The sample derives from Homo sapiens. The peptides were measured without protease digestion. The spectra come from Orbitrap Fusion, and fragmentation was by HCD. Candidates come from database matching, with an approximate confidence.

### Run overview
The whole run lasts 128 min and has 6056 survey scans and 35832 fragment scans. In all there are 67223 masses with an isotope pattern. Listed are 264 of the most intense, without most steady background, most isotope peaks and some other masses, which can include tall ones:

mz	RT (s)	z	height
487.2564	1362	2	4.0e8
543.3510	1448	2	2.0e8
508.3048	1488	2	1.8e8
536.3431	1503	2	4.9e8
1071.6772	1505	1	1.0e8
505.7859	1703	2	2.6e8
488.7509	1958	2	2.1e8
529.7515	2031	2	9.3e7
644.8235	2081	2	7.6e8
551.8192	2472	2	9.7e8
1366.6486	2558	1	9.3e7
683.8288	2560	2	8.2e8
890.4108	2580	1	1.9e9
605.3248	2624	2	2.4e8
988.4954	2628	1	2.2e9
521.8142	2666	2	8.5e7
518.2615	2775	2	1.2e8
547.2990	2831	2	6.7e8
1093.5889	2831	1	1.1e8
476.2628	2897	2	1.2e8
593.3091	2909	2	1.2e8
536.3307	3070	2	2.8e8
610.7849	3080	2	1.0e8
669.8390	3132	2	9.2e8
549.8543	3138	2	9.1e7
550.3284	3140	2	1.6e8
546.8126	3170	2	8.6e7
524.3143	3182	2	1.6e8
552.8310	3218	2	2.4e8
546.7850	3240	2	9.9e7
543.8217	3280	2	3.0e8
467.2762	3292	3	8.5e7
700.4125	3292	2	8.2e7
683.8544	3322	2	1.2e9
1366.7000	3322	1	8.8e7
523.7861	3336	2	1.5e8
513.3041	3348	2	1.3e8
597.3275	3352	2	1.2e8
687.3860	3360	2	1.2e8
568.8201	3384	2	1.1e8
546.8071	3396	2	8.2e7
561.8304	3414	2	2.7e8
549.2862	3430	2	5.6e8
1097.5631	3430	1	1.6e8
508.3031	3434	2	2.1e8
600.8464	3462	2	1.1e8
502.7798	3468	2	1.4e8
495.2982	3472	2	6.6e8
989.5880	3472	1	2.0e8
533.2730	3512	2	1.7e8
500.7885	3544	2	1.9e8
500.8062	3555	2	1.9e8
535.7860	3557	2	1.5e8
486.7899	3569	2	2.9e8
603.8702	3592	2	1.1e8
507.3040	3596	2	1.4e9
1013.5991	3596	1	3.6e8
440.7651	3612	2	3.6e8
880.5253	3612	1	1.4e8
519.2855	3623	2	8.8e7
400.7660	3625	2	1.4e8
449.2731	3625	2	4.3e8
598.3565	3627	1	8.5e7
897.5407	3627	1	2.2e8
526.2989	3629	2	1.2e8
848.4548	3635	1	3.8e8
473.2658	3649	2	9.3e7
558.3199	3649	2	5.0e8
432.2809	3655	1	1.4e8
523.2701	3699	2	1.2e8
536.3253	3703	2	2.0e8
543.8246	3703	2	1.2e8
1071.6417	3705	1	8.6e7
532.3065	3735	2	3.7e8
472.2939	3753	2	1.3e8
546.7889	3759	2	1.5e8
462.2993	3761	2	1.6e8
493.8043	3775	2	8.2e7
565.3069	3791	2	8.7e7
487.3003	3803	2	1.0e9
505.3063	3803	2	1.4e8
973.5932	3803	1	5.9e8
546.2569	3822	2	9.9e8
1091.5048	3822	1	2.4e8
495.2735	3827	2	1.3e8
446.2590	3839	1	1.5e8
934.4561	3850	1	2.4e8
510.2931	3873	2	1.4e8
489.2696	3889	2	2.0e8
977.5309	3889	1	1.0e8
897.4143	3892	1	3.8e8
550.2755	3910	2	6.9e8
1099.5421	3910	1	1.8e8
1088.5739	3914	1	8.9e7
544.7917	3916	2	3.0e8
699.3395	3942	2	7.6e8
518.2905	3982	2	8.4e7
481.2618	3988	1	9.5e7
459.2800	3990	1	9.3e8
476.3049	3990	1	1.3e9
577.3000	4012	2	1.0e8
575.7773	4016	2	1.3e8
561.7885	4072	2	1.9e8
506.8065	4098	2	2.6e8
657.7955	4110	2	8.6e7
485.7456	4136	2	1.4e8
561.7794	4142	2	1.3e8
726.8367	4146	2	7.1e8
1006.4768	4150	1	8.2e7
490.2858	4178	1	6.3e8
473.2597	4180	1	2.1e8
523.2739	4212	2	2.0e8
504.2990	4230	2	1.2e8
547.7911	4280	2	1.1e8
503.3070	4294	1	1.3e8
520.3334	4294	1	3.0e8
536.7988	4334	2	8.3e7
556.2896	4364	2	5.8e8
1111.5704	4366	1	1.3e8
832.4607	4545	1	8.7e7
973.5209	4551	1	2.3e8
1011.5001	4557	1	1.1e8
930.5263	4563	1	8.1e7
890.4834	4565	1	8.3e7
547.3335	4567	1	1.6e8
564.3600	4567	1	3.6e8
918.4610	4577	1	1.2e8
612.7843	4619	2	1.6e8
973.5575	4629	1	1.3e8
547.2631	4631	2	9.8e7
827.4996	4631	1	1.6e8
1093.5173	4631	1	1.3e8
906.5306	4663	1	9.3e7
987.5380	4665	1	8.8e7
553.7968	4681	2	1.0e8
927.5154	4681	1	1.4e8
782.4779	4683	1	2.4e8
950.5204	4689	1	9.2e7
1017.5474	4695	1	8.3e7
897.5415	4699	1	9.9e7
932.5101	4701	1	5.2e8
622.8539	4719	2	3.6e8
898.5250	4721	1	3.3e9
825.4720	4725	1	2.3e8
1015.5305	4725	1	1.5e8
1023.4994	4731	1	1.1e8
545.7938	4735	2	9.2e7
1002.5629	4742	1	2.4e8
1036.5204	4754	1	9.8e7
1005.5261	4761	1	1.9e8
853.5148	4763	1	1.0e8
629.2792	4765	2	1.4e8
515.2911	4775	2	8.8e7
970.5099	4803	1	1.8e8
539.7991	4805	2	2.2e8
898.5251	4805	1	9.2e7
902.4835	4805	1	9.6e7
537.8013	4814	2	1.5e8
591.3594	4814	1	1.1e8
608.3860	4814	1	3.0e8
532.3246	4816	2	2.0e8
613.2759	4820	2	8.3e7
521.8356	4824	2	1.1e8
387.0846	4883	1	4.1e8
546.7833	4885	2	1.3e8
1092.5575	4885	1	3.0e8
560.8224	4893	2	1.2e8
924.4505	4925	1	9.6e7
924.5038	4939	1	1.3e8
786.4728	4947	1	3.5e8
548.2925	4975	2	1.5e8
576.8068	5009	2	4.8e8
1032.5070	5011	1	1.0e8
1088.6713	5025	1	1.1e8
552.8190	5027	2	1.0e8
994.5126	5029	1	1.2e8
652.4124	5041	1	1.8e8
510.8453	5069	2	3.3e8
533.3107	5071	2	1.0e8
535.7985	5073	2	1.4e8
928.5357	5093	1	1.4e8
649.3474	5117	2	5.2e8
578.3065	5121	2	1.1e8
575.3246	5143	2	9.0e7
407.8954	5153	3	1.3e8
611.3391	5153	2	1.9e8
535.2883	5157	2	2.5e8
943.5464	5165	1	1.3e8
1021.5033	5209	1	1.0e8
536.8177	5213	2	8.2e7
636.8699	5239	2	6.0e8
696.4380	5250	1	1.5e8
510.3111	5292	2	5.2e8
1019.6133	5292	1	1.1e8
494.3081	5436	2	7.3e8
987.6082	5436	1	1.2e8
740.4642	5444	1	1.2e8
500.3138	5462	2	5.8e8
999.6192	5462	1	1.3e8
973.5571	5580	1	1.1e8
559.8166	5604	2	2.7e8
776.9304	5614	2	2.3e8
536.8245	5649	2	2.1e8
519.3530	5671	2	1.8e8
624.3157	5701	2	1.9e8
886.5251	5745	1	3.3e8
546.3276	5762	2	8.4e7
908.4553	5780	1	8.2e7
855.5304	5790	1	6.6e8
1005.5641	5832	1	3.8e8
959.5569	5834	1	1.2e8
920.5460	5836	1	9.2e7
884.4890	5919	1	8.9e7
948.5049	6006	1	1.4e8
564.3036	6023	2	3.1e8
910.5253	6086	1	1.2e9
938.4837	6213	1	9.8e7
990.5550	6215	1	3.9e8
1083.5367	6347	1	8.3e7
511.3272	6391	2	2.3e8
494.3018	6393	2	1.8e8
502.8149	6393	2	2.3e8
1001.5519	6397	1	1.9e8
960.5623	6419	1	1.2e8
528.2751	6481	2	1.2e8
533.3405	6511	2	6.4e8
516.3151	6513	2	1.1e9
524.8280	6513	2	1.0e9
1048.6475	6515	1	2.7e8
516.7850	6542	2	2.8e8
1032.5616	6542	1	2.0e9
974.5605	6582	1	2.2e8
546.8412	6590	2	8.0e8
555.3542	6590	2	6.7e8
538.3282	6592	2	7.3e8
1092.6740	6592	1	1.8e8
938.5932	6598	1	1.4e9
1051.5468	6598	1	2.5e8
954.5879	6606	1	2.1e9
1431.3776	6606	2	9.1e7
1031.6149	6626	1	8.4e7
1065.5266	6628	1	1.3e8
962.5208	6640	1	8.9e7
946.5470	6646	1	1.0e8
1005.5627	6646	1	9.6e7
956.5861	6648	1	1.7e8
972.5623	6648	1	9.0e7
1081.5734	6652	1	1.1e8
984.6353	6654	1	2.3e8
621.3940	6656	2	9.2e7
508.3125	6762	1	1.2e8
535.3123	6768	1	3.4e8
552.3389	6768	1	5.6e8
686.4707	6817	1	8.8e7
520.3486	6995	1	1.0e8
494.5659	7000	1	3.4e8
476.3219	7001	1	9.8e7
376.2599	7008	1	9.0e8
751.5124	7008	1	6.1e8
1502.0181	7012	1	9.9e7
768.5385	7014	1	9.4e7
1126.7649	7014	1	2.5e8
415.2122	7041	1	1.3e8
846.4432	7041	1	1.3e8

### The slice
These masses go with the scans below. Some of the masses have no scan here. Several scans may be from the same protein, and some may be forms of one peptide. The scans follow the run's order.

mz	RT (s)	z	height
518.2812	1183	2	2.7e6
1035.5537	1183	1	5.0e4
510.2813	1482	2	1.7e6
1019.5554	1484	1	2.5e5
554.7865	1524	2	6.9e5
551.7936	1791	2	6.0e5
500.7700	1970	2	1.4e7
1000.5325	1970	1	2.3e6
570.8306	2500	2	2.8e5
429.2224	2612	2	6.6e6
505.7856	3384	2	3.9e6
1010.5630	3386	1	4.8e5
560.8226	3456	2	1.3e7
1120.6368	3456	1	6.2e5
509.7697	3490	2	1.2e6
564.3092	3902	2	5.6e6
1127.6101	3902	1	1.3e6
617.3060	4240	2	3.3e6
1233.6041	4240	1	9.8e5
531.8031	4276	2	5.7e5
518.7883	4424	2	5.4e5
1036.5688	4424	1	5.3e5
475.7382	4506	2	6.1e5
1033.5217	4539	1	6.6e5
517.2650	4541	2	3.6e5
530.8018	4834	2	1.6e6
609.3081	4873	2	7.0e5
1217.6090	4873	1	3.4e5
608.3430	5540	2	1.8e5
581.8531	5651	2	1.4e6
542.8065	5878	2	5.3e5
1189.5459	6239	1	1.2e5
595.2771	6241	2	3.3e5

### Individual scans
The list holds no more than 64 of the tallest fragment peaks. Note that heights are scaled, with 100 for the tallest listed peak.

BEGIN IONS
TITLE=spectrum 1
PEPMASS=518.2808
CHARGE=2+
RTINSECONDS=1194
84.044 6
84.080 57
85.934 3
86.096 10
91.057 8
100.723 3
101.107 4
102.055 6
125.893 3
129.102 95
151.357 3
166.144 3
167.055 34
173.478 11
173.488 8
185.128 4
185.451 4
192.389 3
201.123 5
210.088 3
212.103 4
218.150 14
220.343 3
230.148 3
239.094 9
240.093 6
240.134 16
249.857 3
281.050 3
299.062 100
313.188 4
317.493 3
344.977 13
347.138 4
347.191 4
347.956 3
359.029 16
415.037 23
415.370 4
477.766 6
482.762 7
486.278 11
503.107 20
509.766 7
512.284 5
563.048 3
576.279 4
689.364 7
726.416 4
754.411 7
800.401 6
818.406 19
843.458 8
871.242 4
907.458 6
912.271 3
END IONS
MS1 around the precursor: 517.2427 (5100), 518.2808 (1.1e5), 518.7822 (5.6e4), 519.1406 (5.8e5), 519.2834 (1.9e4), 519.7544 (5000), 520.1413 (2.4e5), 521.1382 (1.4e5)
Peak identities:
84.080	immonium K-NH3
818.406	b7
218.150	y2
486.278	p-CH4SO²⁺
86.096	immonium L/I
843.458	y8-CH4SO
509.766	p-NH3²⁺
689.364	b6
754.411	b7-CH4SO
907.458	y8
800.401	b7-H2O
84.044	immonium E-H2O
102.055	immonium E
201.123	y2-NH3
512.284	b5-CH4SO
576.279	b5
101.107	a1
313.188	b3-CH4SO
347.191	y3
230.148	b2
Interpretation: KTM(+15.99)QALEKA
Match confidence: high, 90%

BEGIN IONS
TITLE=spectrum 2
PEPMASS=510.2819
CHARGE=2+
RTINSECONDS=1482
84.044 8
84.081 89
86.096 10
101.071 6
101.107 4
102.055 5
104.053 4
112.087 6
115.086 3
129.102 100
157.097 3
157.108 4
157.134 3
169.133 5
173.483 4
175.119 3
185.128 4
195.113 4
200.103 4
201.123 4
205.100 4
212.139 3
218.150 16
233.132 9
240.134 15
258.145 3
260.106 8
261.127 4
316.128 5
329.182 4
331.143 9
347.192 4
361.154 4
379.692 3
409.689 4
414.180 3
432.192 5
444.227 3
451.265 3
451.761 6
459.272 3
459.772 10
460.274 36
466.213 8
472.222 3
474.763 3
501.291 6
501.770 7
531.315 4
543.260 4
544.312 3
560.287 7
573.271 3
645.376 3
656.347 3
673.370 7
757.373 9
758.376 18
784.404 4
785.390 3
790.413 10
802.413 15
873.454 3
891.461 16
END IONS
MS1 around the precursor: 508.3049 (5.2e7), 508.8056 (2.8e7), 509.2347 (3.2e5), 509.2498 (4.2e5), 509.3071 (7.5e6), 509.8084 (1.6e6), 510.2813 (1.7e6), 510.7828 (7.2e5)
Compared with scan 1, this peptide measures about 16.00 Da lighter. The peaks in common include scan 1's y2 and y3. Shifted by that mass: scan 1's b5 to 560.287, b6 to 673.370, b7 to 802.413, y8 to 891.461.
Peak identities:
84.081	immonium K-NH3
460.274	y4
218.150	y2
891.461	y8
802.413	b7
86.096	immonium L/I
790.413	y7
331.143	internal MQA
84.044	immonium E-H2O
560.287	b5
673.370	b6
501.770	p-NH3²⁺
101.071	immonium Q
432.192	internal TMQA
102.055	immonium E
361.154	internal TMQ
543.260	b5-NH3
531.315	y5
101.107	a1
347.192	y3
201.123	y2-NH3
104.053	immonium M
329.182	y3-H2O
784.404	b7-H2O
212.139	b2-H2O
785.390	b7-NH3
645.376	a6
472.222	b4-NH3
444.227	internal MQAL
656.347	b6-NH3
873.454	y8-H2O
Interpretation: KTMQALEKA
Match confidence: very high, 99%

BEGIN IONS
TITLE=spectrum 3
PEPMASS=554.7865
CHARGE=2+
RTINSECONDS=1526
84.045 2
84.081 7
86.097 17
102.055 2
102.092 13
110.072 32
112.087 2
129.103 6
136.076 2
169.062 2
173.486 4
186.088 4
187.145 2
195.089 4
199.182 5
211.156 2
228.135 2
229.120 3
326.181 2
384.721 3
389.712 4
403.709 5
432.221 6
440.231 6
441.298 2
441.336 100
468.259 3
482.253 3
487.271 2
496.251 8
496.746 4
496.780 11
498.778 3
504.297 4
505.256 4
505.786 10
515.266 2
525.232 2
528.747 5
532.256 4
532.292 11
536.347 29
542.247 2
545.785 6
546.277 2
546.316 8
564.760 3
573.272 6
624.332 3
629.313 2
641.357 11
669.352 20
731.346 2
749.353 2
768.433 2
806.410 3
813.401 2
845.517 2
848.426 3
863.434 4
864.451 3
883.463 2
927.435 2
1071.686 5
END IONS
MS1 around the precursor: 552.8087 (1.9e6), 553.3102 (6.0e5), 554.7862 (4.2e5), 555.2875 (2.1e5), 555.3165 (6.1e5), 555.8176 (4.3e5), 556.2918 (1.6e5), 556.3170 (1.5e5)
Peak identities:
110.072	immonium H
669.352	b5
532.292	b4
641.357	a5
496.251	b8²⁺
440.231	y4
432.221	b7²⁺
545.785	p-H2O²⁺
403.709	b6²⁺
504.297	a4
863.434	b7
806.410	b6
229.120	y2-NH3
515.266	b4-NH3
84.045	immonium E-H2O
112.087	immonium R-NH3
228.135	y2-H2O
102.055	immonium E
546.277	p-NH3²⁺
Interpretation: RVFEHHGQV
Match confidence: very high, 99%

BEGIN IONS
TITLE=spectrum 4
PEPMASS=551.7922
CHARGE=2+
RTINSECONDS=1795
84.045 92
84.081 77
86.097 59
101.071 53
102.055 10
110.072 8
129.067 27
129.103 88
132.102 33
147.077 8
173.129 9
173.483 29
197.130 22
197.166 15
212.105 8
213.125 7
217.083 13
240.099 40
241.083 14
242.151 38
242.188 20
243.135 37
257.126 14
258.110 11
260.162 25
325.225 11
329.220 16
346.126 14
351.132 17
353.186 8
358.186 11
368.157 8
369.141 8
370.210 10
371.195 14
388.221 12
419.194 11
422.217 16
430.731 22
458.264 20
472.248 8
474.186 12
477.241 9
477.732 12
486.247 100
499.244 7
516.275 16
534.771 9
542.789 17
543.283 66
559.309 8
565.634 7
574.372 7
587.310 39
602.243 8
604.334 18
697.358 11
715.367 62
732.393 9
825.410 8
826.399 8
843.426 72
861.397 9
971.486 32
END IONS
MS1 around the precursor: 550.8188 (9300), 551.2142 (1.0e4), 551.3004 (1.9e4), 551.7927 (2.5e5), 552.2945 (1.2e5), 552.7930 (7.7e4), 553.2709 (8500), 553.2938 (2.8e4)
Peak identities:
486.247	b8²⁺
84.045	immonium E-H2O
84.081	immonium K-NH3
843.426	b7
543.283	p-NH3²⁺
715.367	b6
86.097	immonium L/I
101.071	immonium Q
240.099	internal EQ-H2O
587.310	b5
242.151	y2-H2O
243.135	y2-NH3
132.102	y1
971.486	b8
260.162	y2
242.188	b2
458.264	b4
542.789	p-H2O²⁺
329.220	b3
422.217	b7²⁺
257.126	internal QQ
371.195	y3-NH3
346.126	internal SEE
217.083	internal SE
477.732	b8-NH3²⁺
474.186	internal SEEQ
388.221	y3
358.186	b6²⁺
697.358	b6-H2O
258.110	internal EQ
102.055	immonium E
370.210	y3-H2O
861.397	y7
477.241	b8-H2O²⁺
559.309	a5
826.399	b7-NH3
825.410	b7-H2O
Interpretation: KISEEQQQL
Match confidence: very high, 99%

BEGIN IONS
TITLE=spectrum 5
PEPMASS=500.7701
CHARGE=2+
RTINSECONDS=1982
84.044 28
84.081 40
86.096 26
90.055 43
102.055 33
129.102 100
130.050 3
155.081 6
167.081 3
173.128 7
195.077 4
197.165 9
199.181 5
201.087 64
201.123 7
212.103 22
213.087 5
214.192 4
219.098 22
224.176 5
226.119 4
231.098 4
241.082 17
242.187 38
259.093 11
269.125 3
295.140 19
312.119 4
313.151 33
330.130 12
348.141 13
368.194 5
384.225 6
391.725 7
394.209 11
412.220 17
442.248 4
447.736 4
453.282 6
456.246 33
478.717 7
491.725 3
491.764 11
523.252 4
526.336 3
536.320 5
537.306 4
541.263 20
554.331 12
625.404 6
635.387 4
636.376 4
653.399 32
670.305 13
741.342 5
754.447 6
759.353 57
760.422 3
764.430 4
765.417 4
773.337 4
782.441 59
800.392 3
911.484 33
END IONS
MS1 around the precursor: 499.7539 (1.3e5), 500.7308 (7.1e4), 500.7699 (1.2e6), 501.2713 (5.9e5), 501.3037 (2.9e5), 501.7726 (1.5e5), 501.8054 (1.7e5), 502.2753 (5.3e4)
Peak identities:
201.087	y2-H2O
782.441	b7
759.353	y7
90.055	y1
84.081	immonium K-NH3
242.187	b2
313.151	internal PNT
456.246	b8²⁺
911.484	b8
102.055	immonium E
653.399	b6
84.044	immonium E-H2O
86.096	immonium L/I
212.103	internal PN
219.098	y2
541.263	internal PNTVE
295.140	internal PNT-H2O
412.220	internal PNTV
241.082	internal EE-H2O
348.141	y3
670.305	internal PNTVEE
554.331	b5
330.130	y3-H2O
491.764	p-H2O²⁺
259.093	internal EE
173.128	internal TV-CO
201.123	internal TV
391.725	b7²⁺
625.404	a6
754.447	a7
453.282	b4
224.176	b2-H2O
741.342	y7-H2O
536.320	b5-H2O
764.430	b7-H2O
214.192	a2
447.736	b8-NH3²⁺
765.417	b7-NH3
635.387	b6-H2O
231.098	internal EE-CO
636.376	b6-NH3
537.306	b5-NH3
526.336	a5
Interpretation: KIPNTVEEA
Match confidence: very high, 99%

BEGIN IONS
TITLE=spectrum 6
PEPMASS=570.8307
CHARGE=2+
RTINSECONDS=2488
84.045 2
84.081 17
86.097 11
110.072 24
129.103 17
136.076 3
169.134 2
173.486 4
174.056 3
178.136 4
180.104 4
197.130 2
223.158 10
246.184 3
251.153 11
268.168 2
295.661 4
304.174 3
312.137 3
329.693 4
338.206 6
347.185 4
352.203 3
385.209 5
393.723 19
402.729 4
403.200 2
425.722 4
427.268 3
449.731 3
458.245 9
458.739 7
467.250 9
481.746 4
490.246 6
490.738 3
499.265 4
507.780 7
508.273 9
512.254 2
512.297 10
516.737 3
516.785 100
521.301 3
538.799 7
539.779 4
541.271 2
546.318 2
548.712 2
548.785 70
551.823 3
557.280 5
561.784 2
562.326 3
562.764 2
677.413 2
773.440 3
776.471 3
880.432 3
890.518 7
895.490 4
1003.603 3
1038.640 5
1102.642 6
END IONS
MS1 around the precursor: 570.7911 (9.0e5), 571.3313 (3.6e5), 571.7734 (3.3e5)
Peak identities:
110.072	immonium H
84.081	immonium K-NH3
251.153	b2
86.097	immonium L/I
223.158	a2
512.297	b10²⁺
890.518	y9
347.185	b4-H2O
895.490	b9
246.184	y2
562.326	p-NH3²⁺
1003.603	y10
776.471	y7
Interpretation: HIGGSPFKAKV
Match confidence: moderate, 75%

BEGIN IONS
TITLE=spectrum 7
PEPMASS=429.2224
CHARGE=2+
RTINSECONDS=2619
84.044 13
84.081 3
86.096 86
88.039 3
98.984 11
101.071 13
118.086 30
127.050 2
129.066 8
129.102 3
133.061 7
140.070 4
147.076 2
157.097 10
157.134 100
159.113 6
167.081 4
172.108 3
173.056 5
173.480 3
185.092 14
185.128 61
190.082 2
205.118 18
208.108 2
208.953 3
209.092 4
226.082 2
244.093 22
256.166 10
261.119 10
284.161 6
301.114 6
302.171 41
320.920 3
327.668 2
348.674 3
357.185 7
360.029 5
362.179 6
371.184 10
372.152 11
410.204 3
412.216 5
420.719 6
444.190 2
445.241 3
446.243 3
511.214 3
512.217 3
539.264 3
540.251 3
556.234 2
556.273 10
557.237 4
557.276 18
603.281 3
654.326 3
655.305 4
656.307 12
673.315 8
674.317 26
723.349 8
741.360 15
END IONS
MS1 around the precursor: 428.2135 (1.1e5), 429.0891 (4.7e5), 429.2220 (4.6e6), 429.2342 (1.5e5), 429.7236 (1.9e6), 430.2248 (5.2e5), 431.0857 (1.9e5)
Peak identities:
157.134	a2
86.096	immonium L/I
185.128	b2
302.171	y3
118.086	y1
244.093	internal DQ
205.118	y2
185.092	internal PS
84.044	immonium Q-NH3
101.071	immonium Q
372.152	internal AGDQ
556.273	b6
157.097	internal PS-CO
256.166	b3
673.315	y7
129.066	internal AG
284.161	y3-H2O
301.114	internal GDQ
412.216	y4-H2O
173.056	internal GD
167.081	internal PS-H2O
655.305	y7-H2O
410.204	b5-H2O
88.039	immonium D
Interpretation: ALAGDQPSV
Match confidence: very high, 99%

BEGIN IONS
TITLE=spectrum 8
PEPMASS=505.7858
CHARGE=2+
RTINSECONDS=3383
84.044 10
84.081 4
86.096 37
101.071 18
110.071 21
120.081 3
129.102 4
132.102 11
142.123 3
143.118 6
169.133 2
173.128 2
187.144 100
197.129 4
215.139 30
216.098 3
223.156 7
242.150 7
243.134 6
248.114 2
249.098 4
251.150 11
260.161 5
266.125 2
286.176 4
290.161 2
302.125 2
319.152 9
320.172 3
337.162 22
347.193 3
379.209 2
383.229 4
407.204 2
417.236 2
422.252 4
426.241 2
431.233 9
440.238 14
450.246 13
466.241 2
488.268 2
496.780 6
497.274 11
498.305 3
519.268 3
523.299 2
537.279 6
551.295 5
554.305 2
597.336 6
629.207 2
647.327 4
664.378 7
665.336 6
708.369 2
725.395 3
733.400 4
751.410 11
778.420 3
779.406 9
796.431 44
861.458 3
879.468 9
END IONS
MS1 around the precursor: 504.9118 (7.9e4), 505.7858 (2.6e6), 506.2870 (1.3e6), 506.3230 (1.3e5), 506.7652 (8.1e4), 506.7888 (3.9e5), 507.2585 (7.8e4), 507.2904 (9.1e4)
Peak identities:
187.144	a2
796.431	y7
86.096	immonium L/I
215.139	b2
337.162	internal AQH
110.071	immonium H
101.071	immonium Q
440.238	b8²⁺
450.246	internal LAQH
251.150	internal HL
751.410	b7
132.102	y1
497.274	p-NH3²⁺
84.044	immonium Q-NH3
879.468	b8
431.233	b8-H2O²⁺
779.406	y7-NH3
664.378	b6
242.150	y2-H2O
223.156	internal HL-CO
597.336	y5
243.134	y2-NH3
496.780	p-H2O²⁺
551.295	b5
260.161	y2
733.400	b7-H2O
286.176	b3
197.129	b2-H2O
216.098	internal SQ
725.395	y6
778.420	y7-H2O
347.193	y3
861.458	b8-H2O
708.369	y6-NH3
266.125	internal QH
523.299	a5
379.209	internal QHL
466.241	internal QHLS
Interpretation: TLAQHLSQL
Match confidence: very high, 99%

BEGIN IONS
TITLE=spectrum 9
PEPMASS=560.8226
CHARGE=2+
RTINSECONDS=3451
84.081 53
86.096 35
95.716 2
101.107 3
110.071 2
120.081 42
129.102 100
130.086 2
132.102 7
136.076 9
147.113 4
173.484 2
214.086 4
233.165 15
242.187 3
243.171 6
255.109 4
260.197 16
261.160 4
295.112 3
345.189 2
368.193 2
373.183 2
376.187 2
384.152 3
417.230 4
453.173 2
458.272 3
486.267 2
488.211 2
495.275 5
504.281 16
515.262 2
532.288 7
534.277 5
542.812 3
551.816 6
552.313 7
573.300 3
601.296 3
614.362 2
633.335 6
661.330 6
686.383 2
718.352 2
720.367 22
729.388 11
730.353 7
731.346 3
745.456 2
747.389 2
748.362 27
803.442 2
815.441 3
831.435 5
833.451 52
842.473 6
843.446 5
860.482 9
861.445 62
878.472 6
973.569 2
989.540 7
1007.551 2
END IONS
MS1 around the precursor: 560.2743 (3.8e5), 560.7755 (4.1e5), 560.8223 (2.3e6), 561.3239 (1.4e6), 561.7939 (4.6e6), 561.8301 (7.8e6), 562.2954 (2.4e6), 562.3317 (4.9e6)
Peak identities:
861.445	b7
84.081	immonium K-NH3
833.451	a7
120.081	immonium F
86.096	immonium L/I
748.362	b6
720.367	a6
260.197	y2
233.165	a2
860.482	y7
532.288	b4
730.353	b6-H2O
989.540	b8
132.102	y1
552.313	p-NH3²⁺
661.330	b5
842.473	y7-H2O
551.816	p-H2O²⁺
243.171	y2-NH3
633.335	a5
495.275	b8²⁺
261.160	b2
242.187	y2-H2O
101.107	immonium K
745.456	y6
973.569	y8
376.187	b3
486.267	b8-H2O²⁺
373.183	internal RES
515.262	b4-NH3
488.211	internal DRES
Interpretation: FLDRESIKL
Match confidence: very high, 99%

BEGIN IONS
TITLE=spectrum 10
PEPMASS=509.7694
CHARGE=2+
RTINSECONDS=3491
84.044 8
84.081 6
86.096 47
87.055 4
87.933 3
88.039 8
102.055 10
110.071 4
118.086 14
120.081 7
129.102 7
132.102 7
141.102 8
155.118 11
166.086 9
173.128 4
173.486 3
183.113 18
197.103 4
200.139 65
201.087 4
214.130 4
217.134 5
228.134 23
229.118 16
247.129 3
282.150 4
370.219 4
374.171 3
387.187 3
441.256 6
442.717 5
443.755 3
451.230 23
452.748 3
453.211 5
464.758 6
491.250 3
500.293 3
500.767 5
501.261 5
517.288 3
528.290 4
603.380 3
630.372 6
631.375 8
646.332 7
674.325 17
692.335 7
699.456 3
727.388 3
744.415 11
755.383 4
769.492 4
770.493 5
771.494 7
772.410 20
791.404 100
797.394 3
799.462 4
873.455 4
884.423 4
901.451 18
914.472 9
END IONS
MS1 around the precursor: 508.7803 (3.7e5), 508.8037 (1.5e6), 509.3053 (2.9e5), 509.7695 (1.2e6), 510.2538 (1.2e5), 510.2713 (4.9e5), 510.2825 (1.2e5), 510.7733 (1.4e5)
Peak identities:
791.404	y7
200.139	a2
86.096	immonium L/I
451.230	b8²⁺
228.134	b2
772.410	b7
901.451	b8
229.118	y2-H2O
118.086	y1
744.415	a7
102.055	immonium E
84.044	immonium E-H2O
120.081	immonium F
441.256	b4
442.717	b8-NH3²⁺
501.261	p-NH3²⁺
500.767	p-H2O²⁺
873.455	a8
87.055	a1
755.383	b7-NH3
214.130	internal GR
528.290	b5
884.423	b8-NH3
247.129	y2
452.748	y8²⁺
491.250	y4
374.171	internal PFE
500.293	a5
Interpretation: NIGRSPFEV
Match confidence: very high, 99%

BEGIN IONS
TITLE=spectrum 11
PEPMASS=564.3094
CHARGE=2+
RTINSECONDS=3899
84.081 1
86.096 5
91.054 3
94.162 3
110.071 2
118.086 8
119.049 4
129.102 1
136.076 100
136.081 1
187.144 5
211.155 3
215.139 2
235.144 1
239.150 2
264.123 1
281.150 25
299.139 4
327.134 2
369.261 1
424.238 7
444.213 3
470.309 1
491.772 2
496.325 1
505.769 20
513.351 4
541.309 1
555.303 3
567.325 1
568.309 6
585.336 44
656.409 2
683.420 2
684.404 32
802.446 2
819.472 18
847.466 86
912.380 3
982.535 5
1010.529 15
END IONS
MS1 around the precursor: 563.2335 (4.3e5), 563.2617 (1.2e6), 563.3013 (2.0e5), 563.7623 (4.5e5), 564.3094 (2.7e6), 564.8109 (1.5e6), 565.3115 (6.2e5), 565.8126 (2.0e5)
Peak identities:
136.076	immonium Y
847.466	b7
585.336	b5
684.404	b6
281.150	y2
505.769	b8²⁺
819.472	a7
1010.529	b8
118.086	y1
424.238	b7²⁺
568.309	b5-NH3
187.144	internal IT-CO
982.535	a8
86.096	immonium L/I
299.139	internal YY-CO
555.303	p-H2O²⁺
444.213	y3
215.139	internal IT
327.134	internal YY
239.150	b2-NH3
656.409	a6
470.309	b4
369.261	b3
567.325	b5-H2O
Interpretation: RVITDVYYV
Match confidence: very high, 99%

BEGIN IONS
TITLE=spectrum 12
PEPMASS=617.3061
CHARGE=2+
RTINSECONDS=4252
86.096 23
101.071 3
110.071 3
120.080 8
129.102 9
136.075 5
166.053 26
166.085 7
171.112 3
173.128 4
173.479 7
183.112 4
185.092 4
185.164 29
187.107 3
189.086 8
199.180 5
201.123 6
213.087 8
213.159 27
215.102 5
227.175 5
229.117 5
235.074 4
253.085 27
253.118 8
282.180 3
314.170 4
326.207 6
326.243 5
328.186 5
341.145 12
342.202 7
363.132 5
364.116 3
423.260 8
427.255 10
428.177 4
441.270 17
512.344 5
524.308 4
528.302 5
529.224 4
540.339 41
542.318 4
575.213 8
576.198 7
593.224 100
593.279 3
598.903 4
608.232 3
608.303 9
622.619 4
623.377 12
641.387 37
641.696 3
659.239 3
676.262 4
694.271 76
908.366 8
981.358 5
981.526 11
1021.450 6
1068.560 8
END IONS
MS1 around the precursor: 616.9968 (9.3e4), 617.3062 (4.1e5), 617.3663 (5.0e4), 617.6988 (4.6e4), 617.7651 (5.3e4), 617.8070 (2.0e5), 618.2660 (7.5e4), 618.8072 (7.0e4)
Peak identities:
593.224	y5
694.271	y6
540.339	b5
641.387	b6
185.164	a2
253.085	y2
213.159	b2
166.053	y1
86.096	immonium L/I
441.270	b4
341.145	internal PDQ
623.377	b6-H2O
981.526	b9
608.303	p-H2O²⁺
575.213	y5-H2O
213.087	internal PD
189.086	y2-CH4SO
908.366	y8
423.260	b4-H2O
1068.560	b10
576.198	y5-NH3
342.202	internal LLD
1021.450	y9
201.123	internal VT
512.344	a5
229.117	internal LD
328.186	internal LDV
199.180	internal LL-CO
326.243	b3
227.175	internal LL
215.102	internal DV
363.132	y3-H2O
529.224	y5-CH4SO
173.128	internal VT-CO
235.074	y2-H2O
676.262	y6-H2O
428.177	internal PDQS
183.112	internal VT-H2O
185.092	internal PD-CO
187.107	internal DV-CO
101.071	immonium Q
364.116	y3-NH3
Interpretation: VLLDVTPDQSM(+15.99)
Match confidence: very high, 99%

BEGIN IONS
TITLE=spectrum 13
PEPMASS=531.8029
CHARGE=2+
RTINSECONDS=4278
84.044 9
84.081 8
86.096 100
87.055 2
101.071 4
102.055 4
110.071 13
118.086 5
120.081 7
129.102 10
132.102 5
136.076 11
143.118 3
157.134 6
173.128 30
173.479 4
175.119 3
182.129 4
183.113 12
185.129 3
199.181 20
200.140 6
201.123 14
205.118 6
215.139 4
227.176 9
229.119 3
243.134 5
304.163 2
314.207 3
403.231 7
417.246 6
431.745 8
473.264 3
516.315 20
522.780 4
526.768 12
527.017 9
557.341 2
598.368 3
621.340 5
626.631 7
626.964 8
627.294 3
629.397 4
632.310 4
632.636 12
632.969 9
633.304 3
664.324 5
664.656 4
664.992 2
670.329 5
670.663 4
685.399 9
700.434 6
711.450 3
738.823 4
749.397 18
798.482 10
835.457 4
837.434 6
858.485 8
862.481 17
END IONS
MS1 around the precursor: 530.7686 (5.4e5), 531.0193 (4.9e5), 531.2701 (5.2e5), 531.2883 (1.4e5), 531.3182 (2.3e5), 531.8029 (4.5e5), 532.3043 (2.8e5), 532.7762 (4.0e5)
Peak identities:
86.096	immonium L/I
173.128	a2
199.181	internal LI-CO
749.397	y6
862.481	y7
201.123	b2
183.113	b2-H2O
798.482	y7-CH4SO
227.176	internal LI
84.044	immonium Q-NH3
685.399	y6-CH4SO
431.745	y7²⁺
858.485	b7
205.118	y2
118.086	y1
621.340	y5
101.071	immonium Q
473.264	b8²⁺
314.207	b3
598.368	b5
711.450	b6
557.341	y5-CH4SO
Interpretation: SLIQRLM(+15.99)SV
Match confidence: very high, 99%

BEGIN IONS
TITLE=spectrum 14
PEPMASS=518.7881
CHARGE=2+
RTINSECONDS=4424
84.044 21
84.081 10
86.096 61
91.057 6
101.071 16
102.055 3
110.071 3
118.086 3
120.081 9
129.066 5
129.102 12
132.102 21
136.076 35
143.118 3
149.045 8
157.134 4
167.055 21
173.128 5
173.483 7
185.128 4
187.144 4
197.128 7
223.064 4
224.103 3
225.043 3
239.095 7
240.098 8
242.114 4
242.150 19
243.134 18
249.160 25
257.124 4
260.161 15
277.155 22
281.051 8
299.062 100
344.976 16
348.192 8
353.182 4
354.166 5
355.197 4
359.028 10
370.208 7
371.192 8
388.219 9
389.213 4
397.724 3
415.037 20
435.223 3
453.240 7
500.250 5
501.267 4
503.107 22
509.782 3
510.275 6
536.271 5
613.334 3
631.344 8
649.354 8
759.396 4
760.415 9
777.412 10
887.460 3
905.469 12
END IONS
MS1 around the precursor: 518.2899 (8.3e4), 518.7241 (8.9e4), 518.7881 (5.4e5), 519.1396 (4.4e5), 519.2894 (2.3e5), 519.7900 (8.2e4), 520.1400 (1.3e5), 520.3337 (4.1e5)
Peak identities:
86.096	immonium L/I
136.076	immonium Y
249.160	a2
277.155	b2
132.102	y1
84.044	immonium Q-NH3
242.150	y2-H2O
243.134	y2-NH3
101.071	immonium Q
260.161	y2
905.469	b8
777.412	b7
388.219	y3
760.415	y7
348.192	b3
649.354	b6
371.192	y3-NH3
631.344	b6-H2O
370.208	y3-H2O
510.275	p-NH3²⁺
536.271	b5
157.134	internal LA-CO
759.396	b7-H2O
185.128	internal LA
257.124	internal QQ
509.782	p-H2O²⁺
435.223	b4
887.460	b8-H2O
Interpretation: YLASTIQQL
Match confidence: very high, 99%

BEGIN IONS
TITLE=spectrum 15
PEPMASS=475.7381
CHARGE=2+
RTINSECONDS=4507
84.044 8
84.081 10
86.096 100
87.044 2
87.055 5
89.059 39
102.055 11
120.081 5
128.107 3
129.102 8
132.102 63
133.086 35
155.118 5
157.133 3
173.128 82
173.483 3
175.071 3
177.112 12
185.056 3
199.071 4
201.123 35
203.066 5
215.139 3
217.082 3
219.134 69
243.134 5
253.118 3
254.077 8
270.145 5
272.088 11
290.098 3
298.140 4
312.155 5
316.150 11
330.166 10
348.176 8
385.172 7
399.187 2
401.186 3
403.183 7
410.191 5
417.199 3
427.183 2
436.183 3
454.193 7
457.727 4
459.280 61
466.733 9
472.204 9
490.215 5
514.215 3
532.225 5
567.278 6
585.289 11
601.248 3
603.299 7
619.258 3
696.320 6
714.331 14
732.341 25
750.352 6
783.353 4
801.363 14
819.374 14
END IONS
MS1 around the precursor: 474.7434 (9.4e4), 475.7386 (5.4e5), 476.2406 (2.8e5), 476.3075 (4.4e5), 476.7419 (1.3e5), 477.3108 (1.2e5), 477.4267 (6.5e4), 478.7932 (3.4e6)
Peak identities:
86.096	immonium L/I
173.128	a2
219.134	y2
132.102	y1
201.123	b2
732.341	b7
819.374	b8
714.331	b7-H2O
801.363	b8-H2O
316.150	b3
585.289	b6-H2O
102.055	immonium E
272.088	internal DSS-H2O
330.166	y3-H2O
472.204	b5-H2O
466.733	p-H2O²⁺
348.176	y3
84.044	immonium E-H2O
385.172	b4-H2O
403.183	b4
603.299	b6
750.352	y7
490.215	b5
203.066	internal DS
243.134	internal IE
199.071	internal ES-H2O
298.140	b3-H2O
417.199	internal SSIE
217.082	internal ES
290.098	internal DSS
215.139	internal IE-CO
185.056	internal DS-H2O
175.071	internal SS
Interpretation: SLDSSIESL
Match confidence: low, 55%
Other candidates: DSLSSLESL (low, 45%)
More than one sequence is compatible with the scan.

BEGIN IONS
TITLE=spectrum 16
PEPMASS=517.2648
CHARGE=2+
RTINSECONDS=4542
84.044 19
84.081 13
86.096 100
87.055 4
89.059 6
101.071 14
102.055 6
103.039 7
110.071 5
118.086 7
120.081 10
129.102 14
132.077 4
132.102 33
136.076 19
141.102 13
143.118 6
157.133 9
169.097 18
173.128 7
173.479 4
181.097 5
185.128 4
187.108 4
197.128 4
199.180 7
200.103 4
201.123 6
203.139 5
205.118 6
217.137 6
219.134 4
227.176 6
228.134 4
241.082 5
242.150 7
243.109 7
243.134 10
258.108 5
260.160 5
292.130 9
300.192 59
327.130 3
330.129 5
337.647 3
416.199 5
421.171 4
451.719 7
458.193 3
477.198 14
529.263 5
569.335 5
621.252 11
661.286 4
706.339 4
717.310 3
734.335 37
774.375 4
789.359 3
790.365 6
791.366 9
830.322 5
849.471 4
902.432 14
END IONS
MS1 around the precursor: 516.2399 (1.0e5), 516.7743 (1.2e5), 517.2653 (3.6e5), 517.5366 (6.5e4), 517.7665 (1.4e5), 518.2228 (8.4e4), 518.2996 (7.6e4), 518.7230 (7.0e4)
Peak identities:
86.096	immonium L/I
300.192	y3
734.335	b6
132.102	y1
136.076	immonium Y
84.044	immonium E-H2O
169.097	internal PA
101.071	immonium Q
902.432	b8
141.102	internal PA-CO
621.252	b5
292.130	b2
102.055	immonium E
258.108	internal QE
203.139	y2
330.129	internal EEA
185.128	y2-H2O
706.339	a6
421.171	b3
717.310	b6-NH3
Interpretation: YQEEAIPAL
Match confidence: very high, 99%

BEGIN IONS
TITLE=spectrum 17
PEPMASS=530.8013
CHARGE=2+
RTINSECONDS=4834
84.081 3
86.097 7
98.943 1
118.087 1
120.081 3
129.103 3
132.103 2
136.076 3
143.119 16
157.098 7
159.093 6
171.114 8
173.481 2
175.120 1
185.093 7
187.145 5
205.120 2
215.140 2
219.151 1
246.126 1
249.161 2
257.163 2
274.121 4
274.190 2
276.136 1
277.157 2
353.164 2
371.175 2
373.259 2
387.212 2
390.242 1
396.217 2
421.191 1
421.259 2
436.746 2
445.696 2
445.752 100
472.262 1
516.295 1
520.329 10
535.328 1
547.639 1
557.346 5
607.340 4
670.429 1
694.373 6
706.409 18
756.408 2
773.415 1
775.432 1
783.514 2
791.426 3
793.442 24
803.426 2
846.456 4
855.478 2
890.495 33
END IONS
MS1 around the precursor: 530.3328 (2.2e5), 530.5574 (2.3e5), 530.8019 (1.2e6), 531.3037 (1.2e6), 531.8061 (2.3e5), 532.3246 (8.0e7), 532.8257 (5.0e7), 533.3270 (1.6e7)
Peak identities:
445.752	y7²⁺
890.495	y7
793.442	y6
706.409	y5
143.119	a2
520.329	y4
171.114	b2
185.093	internal PS
157.098	internal PS-CO
159.093	immonium W
274.121	internal SW
120.081	immonium F
353.164	internal PSW-H2O
257.163	y2-NH3
373.259	y3
436.746	y7-H2O²⁺
274.190	y2
371.175	internal PSW
118.087	y1
472.262	b8²⁺
775.432	y6-H2O
773.415	internal PSWFVR
246.126	internal SW-CO
421.191	internal SWF
Interpretation: AVPSWFVRV
Match confidence: very high, 99%

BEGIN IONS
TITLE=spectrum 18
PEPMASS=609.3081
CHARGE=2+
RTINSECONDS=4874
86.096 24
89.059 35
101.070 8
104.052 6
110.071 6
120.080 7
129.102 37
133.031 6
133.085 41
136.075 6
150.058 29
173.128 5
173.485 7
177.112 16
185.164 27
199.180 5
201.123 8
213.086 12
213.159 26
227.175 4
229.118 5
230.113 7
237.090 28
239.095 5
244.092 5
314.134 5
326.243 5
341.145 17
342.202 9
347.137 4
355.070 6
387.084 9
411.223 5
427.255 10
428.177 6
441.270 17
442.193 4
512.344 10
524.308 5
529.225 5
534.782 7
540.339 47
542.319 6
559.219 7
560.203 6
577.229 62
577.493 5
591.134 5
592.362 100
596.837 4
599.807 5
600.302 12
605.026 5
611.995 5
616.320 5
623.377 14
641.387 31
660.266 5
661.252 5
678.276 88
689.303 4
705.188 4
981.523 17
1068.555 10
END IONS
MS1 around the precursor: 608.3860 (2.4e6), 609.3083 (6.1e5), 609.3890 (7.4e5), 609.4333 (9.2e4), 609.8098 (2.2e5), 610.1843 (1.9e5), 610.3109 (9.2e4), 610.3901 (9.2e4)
Against scan 12, this peptide measures about 16.00 Da lighter. Recurring here: scan 12's b2, b3, b4, b5, b6, b9 and b10. Moved by the same mass: that scan's y1 to 150.058, y2 to 237.090, y5 to 577.229, y6 to 678.276.
Peak identities:
678.276	y6
577.229	y5
540.339	b5
641.387	b6
150.058	y1
237.090	y2
185.164	a2
213.159	b2
86.096	immonium L/I
341.145	internal PDQ
441.270	b4
981.523	b9
623.377	b6-H2O
213.086	internal PD
600.302	p-H2O²⁺
512.344	a5
1068.555	b10
342.202	internal LLD
201.123	internal VT
101.070	immonium Q
559.219	y5-H2O
428.177	internal PDQS
560.203	y5-NH3
104.052	immonium M
326.243	b3
660.266	y6-H2O
661.252	y6-NH3
314.134	internal TPD
244.092	internal DQ
229.118	internal LD
173.128	internal VT-CO
199.180	internal LL-CO
442.193	internal TPDQ
347.137	y3-H2O
227.175	internal LL
Interpretation: VLLDVTPDQSM
Match confidence: very high, 99%

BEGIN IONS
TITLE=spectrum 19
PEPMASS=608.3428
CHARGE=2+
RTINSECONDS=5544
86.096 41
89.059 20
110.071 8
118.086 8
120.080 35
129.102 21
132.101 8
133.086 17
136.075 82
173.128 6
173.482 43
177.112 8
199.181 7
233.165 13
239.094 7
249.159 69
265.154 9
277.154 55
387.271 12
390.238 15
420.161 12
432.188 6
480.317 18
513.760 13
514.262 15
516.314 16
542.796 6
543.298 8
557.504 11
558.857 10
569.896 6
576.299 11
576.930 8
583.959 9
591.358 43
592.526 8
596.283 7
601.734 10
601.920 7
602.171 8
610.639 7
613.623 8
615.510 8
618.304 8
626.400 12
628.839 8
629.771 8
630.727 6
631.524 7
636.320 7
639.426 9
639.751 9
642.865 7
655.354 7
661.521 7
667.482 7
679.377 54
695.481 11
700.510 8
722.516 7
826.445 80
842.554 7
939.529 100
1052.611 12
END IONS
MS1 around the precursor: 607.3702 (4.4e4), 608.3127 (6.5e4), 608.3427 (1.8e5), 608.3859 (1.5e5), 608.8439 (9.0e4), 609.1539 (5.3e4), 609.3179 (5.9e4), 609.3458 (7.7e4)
Peak identities:
939.529	y7
136.075	immonium Y
826.445	y6
249.159	a2
277.154	b2
679.377	y5
86.096	immonium L/I
120.080	immonium F
516.314	y4
390.238	b3
1052.611	y8
387.271	y3
543.298	b8²⁺ M+1
132.101	y1
596.283	internal FYER
542.796	b8²⁺
Interpretation: YLLFYERVL
Match confidence: very high, 99%

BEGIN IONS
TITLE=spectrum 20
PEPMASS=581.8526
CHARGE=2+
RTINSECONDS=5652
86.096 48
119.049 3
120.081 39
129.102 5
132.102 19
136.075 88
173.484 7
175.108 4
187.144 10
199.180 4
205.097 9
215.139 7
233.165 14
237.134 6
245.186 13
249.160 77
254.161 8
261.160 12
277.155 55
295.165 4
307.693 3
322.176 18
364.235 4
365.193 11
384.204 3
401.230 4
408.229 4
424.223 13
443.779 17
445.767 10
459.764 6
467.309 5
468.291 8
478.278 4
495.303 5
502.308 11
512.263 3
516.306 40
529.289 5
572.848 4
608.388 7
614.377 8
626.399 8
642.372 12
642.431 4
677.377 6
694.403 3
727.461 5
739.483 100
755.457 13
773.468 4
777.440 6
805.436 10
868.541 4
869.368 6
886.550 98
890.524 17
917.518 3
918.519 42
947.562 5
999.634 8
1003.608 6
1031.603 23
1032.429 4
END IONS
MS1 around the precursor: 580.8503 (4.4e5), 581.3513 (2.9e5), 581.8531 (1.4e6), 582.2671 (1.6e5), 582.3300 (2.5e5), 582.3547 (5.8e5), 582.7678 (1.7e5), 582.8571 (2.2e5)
Peak identities:
739.483	y6
886.550	y7
136.075	immonium Y
249.160	a2
277.155	b2
86.096	immonium L/I
918.519	b7
516.306	b8²⁺
120.081	immonium F
1031.603	b8
132.102	y1
443.779	y7²⁺
890.524	a7
233.165	internal LF-CO
245.186	y2
424.223	b3
261.160	internal LF
805.436	b6
999.634	y8
254.161	internal PR
608.388	internal PRQLL
1003.608	a8
459.764	b7²⁺
677.377	b5
777.440	a6
529.289	internal FPRQ
495.303	internal PRQL
642.431	y5
401.230	internal FPR
572.848	p-H2O²⁺
Interpretation: YLFPRQLLI
Match confidence: very high, 99%

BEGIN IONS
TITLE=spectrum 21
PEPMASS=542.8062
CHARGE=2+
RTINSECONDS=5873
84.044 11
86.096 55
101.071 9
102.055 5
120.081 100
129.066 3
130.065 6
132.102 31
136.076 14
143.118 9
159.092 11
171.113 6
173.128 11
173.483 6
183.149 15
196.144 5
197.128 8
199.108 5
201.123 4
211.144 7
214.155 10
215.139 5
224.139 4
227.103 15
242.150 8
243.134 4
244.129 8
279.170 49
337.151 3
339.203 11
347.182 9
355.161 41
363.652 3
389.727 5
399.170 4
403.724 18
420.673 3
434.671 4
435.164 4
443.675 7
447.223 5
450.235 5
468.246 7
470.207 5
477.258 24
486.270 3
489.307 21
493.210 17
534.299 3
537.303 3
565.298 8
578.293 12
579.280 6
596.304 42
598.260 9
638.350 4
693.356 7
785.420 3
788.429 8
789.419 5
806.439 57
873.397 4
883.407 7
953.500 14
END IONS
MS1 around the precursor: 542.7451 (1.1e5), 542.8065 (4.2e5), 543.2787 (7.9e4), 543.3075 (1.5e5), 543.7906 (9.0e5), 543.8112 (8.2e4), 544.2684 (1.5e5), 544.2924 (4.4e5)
Peak identities:
120.081	immonium F
806.439	b7
86.096	immonium L/I
279.170	y2
596.304	b5
355.161	internal PEQ
132.102	y1
489.307	y4
183.149	internal LP-CO
227.103	internal PE
953.500	b8
578.293	b5-H2O
339.203	b3
84.044	immonium E-H2O
214.155	a2
101.071	a1
242.150	b2
565.298	internal PEQPL
788.429	b7-H2O
211.144	internal LP
468.246	b4
693.356	b6
579.280	b5-NH3
450.235	b4-H2O
789.419	b7-NH3
102.055	immonium E
199.108	internal PE-CO
224.139	b2-H2O
486.270	internal QPLF
337.151	internal PEQ-H2O
Interpretation: QLPEQPLFL
Match confidence: very high, 99%

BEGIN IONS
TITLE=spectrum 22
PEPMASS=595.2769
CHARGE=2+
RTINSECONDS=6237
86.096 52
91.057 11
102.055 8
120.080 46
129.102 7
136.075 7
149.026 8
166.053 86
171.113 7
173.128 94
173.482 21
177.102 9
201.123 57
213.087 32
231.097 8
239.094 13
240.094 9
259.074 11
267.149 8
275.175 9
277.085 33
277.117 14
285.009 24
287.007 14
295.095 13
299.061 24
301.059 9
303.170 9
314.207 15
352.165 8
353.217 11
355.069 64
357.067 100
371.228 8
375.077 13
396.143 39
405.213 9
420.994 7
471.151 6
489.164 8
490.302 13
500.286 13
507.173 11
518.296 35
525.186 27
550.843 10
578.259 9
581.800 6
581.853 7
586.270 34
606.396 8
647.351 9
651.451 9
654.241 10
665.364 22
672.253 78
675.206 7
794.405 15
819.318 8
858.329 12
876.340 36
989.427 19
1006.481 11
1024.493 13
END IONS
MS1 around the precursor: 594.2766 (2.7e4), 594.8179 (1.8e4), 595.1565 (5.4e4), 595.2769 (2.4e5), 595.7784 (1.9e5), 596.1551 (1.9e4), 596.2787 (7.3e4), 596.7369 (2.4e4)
Peak identities:
173.128	a2
166.053	y1
672.253	y5
201.123	b2
86.096	immonium L/I
120.080	immonium F
396.143	y3
876.340	y7
518.296	b5
586.270	p-H2O²⁺
277.085	y2-H2O
525.186	y4
665.364	b6
989.427	y8
794.405	b7
314.207	b3
277.117	internal FE
1024.493	b9
295.095	y2
490.302	a5
500.286	b5-H2O
858.329	y7-H2O
1006.481	b9-H2O
507.173	y4-H2O
353.217	b4-H2O
654.241	y5-H2O
647.351	b6-H2O
371.228	b4
231.097	y2-CH4SO
102.055	immonium E
819.318	y6
352.165	internal GFF
171.113	internal IG
Interpretation: SLIGFFETEM(+15.99)
Match confidence: very high, 99%

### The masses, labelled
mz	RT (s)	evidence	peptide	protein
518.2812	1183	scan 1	KTM(+15.99)QALEKA	VPS28
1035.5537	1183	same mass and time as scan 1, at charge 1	KTM(+15.99)QALEKA	VPS28
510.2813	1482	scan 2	KTMQALEKA	VPS28
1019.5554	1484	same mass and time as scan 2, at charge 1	KTMQALEKA	VPS28
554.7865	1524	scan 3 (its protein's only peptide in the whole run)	RVFEHHGQV	GTF2H2C (or a close relative) (rests on one peptide)
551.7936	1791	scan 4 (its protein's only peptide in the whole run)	KISEEQQQL	GOLGA4 (rests on one peptide)
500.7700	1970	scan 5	KIPNTVEEA	CSTF3
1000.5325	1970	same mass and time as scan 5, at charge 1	KIPNTVEEA	CSTF3
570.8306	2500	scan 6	HIGGSPFKAKV (uncertain)	FLNA, if the peptide is right
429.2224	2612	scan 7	ALAGDQPSV	FLNA
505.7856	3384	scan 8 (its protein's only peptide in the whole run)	TLAQHLSQL	HEATR3 (rests on one peptide)
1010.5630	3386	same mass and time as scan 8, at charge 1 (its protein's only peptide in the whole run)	TLAQHLSQL	HEATR3 (rests on one peptide)
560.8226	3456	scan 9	FLDRESIKL	FLNA (or a close relative)
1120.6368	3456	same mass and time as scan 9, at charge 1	FLDRESIKL	FLNA (or a close relative)
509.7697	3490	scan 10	NIGRSPFEV	FLNA
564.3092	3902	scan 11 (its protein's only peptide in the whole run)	RVITDVYYV	TP53BP1 (rests on one peptide)
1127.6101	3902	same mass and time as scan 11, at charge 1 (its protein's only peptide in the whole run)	RVITDVYYV	TP53BP1 (rests on one peptide)
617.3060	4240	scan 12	VLLDVTPDQSM(+15.99)	IARS1
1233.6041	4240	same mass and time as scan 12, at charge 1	VLLDVTPDQSM(+15.99)	IARS1
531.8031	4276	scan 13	SLIQRLM(+15.99)SV	USP34
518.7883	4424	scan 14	YLASTIQQL	USP34
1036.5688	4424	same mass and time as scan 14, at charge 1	YLASTIQQL	USP34
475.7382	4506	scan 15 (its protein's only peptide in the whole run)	SLDSSIESL (uncertain)	CSRNP2, if the peptide is right (rests on one peptide)
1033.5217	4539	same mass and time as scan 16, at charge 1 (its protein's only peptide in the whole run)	YQEEAIPAL	PIGP (rests on one peptide)
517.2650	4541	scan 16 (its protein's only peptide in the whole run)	YQEEAIPAL	PIGP (rests on one peptide)
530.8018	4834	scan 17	AVPSWFVRV	IARS1
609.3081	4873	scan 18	VLLDVTPDQSM	IARS1
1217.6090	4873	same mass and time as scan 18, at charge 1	VLLDVTPDQSM	IARS1
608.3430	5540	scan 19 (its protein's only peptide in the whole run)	YLLFYERVL	USP30 (or a close relative) (rests on one peptide)
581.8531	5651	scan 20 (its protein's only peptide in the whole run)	YLFPRQLLI	LETMD1 (rests on one peptide)
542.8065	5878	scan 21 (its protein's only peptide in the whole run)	QLPEQPLFL	MAP3K1 (rests on one peptide)
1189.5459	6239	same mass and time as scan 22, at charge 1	SLIGFFETEM(+15.99)	IARS1
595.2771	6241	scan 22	SLIGFFETEM(+15.99)	IARS1

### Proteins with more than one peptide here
- Scans 7, 9 and 10: 3 peptides of Filamin-A (FLNA, P21333). These scans cover residues 113-121, 560-568 and 1740-1748 of its 2647 residues. 1 of the peptides could also come from a close relative. Scan 6 may belong here too.
- Scans 12, 17, 18 and 22: 3 peptides of Isoleucine--tRNA ligase, cytoplasmic (IARS1, P41252). These scans cover residues 411-419, 702-711 and 971-981 of its 1262 residues.
- Scans 13 and 14: 2 peptides of Ubiquitin carboxyl-terminal hydrolase 34 (USP34, Q70CQ2). These scans cover residues 1593-1601 and 1904-1912 of its 3546 residues.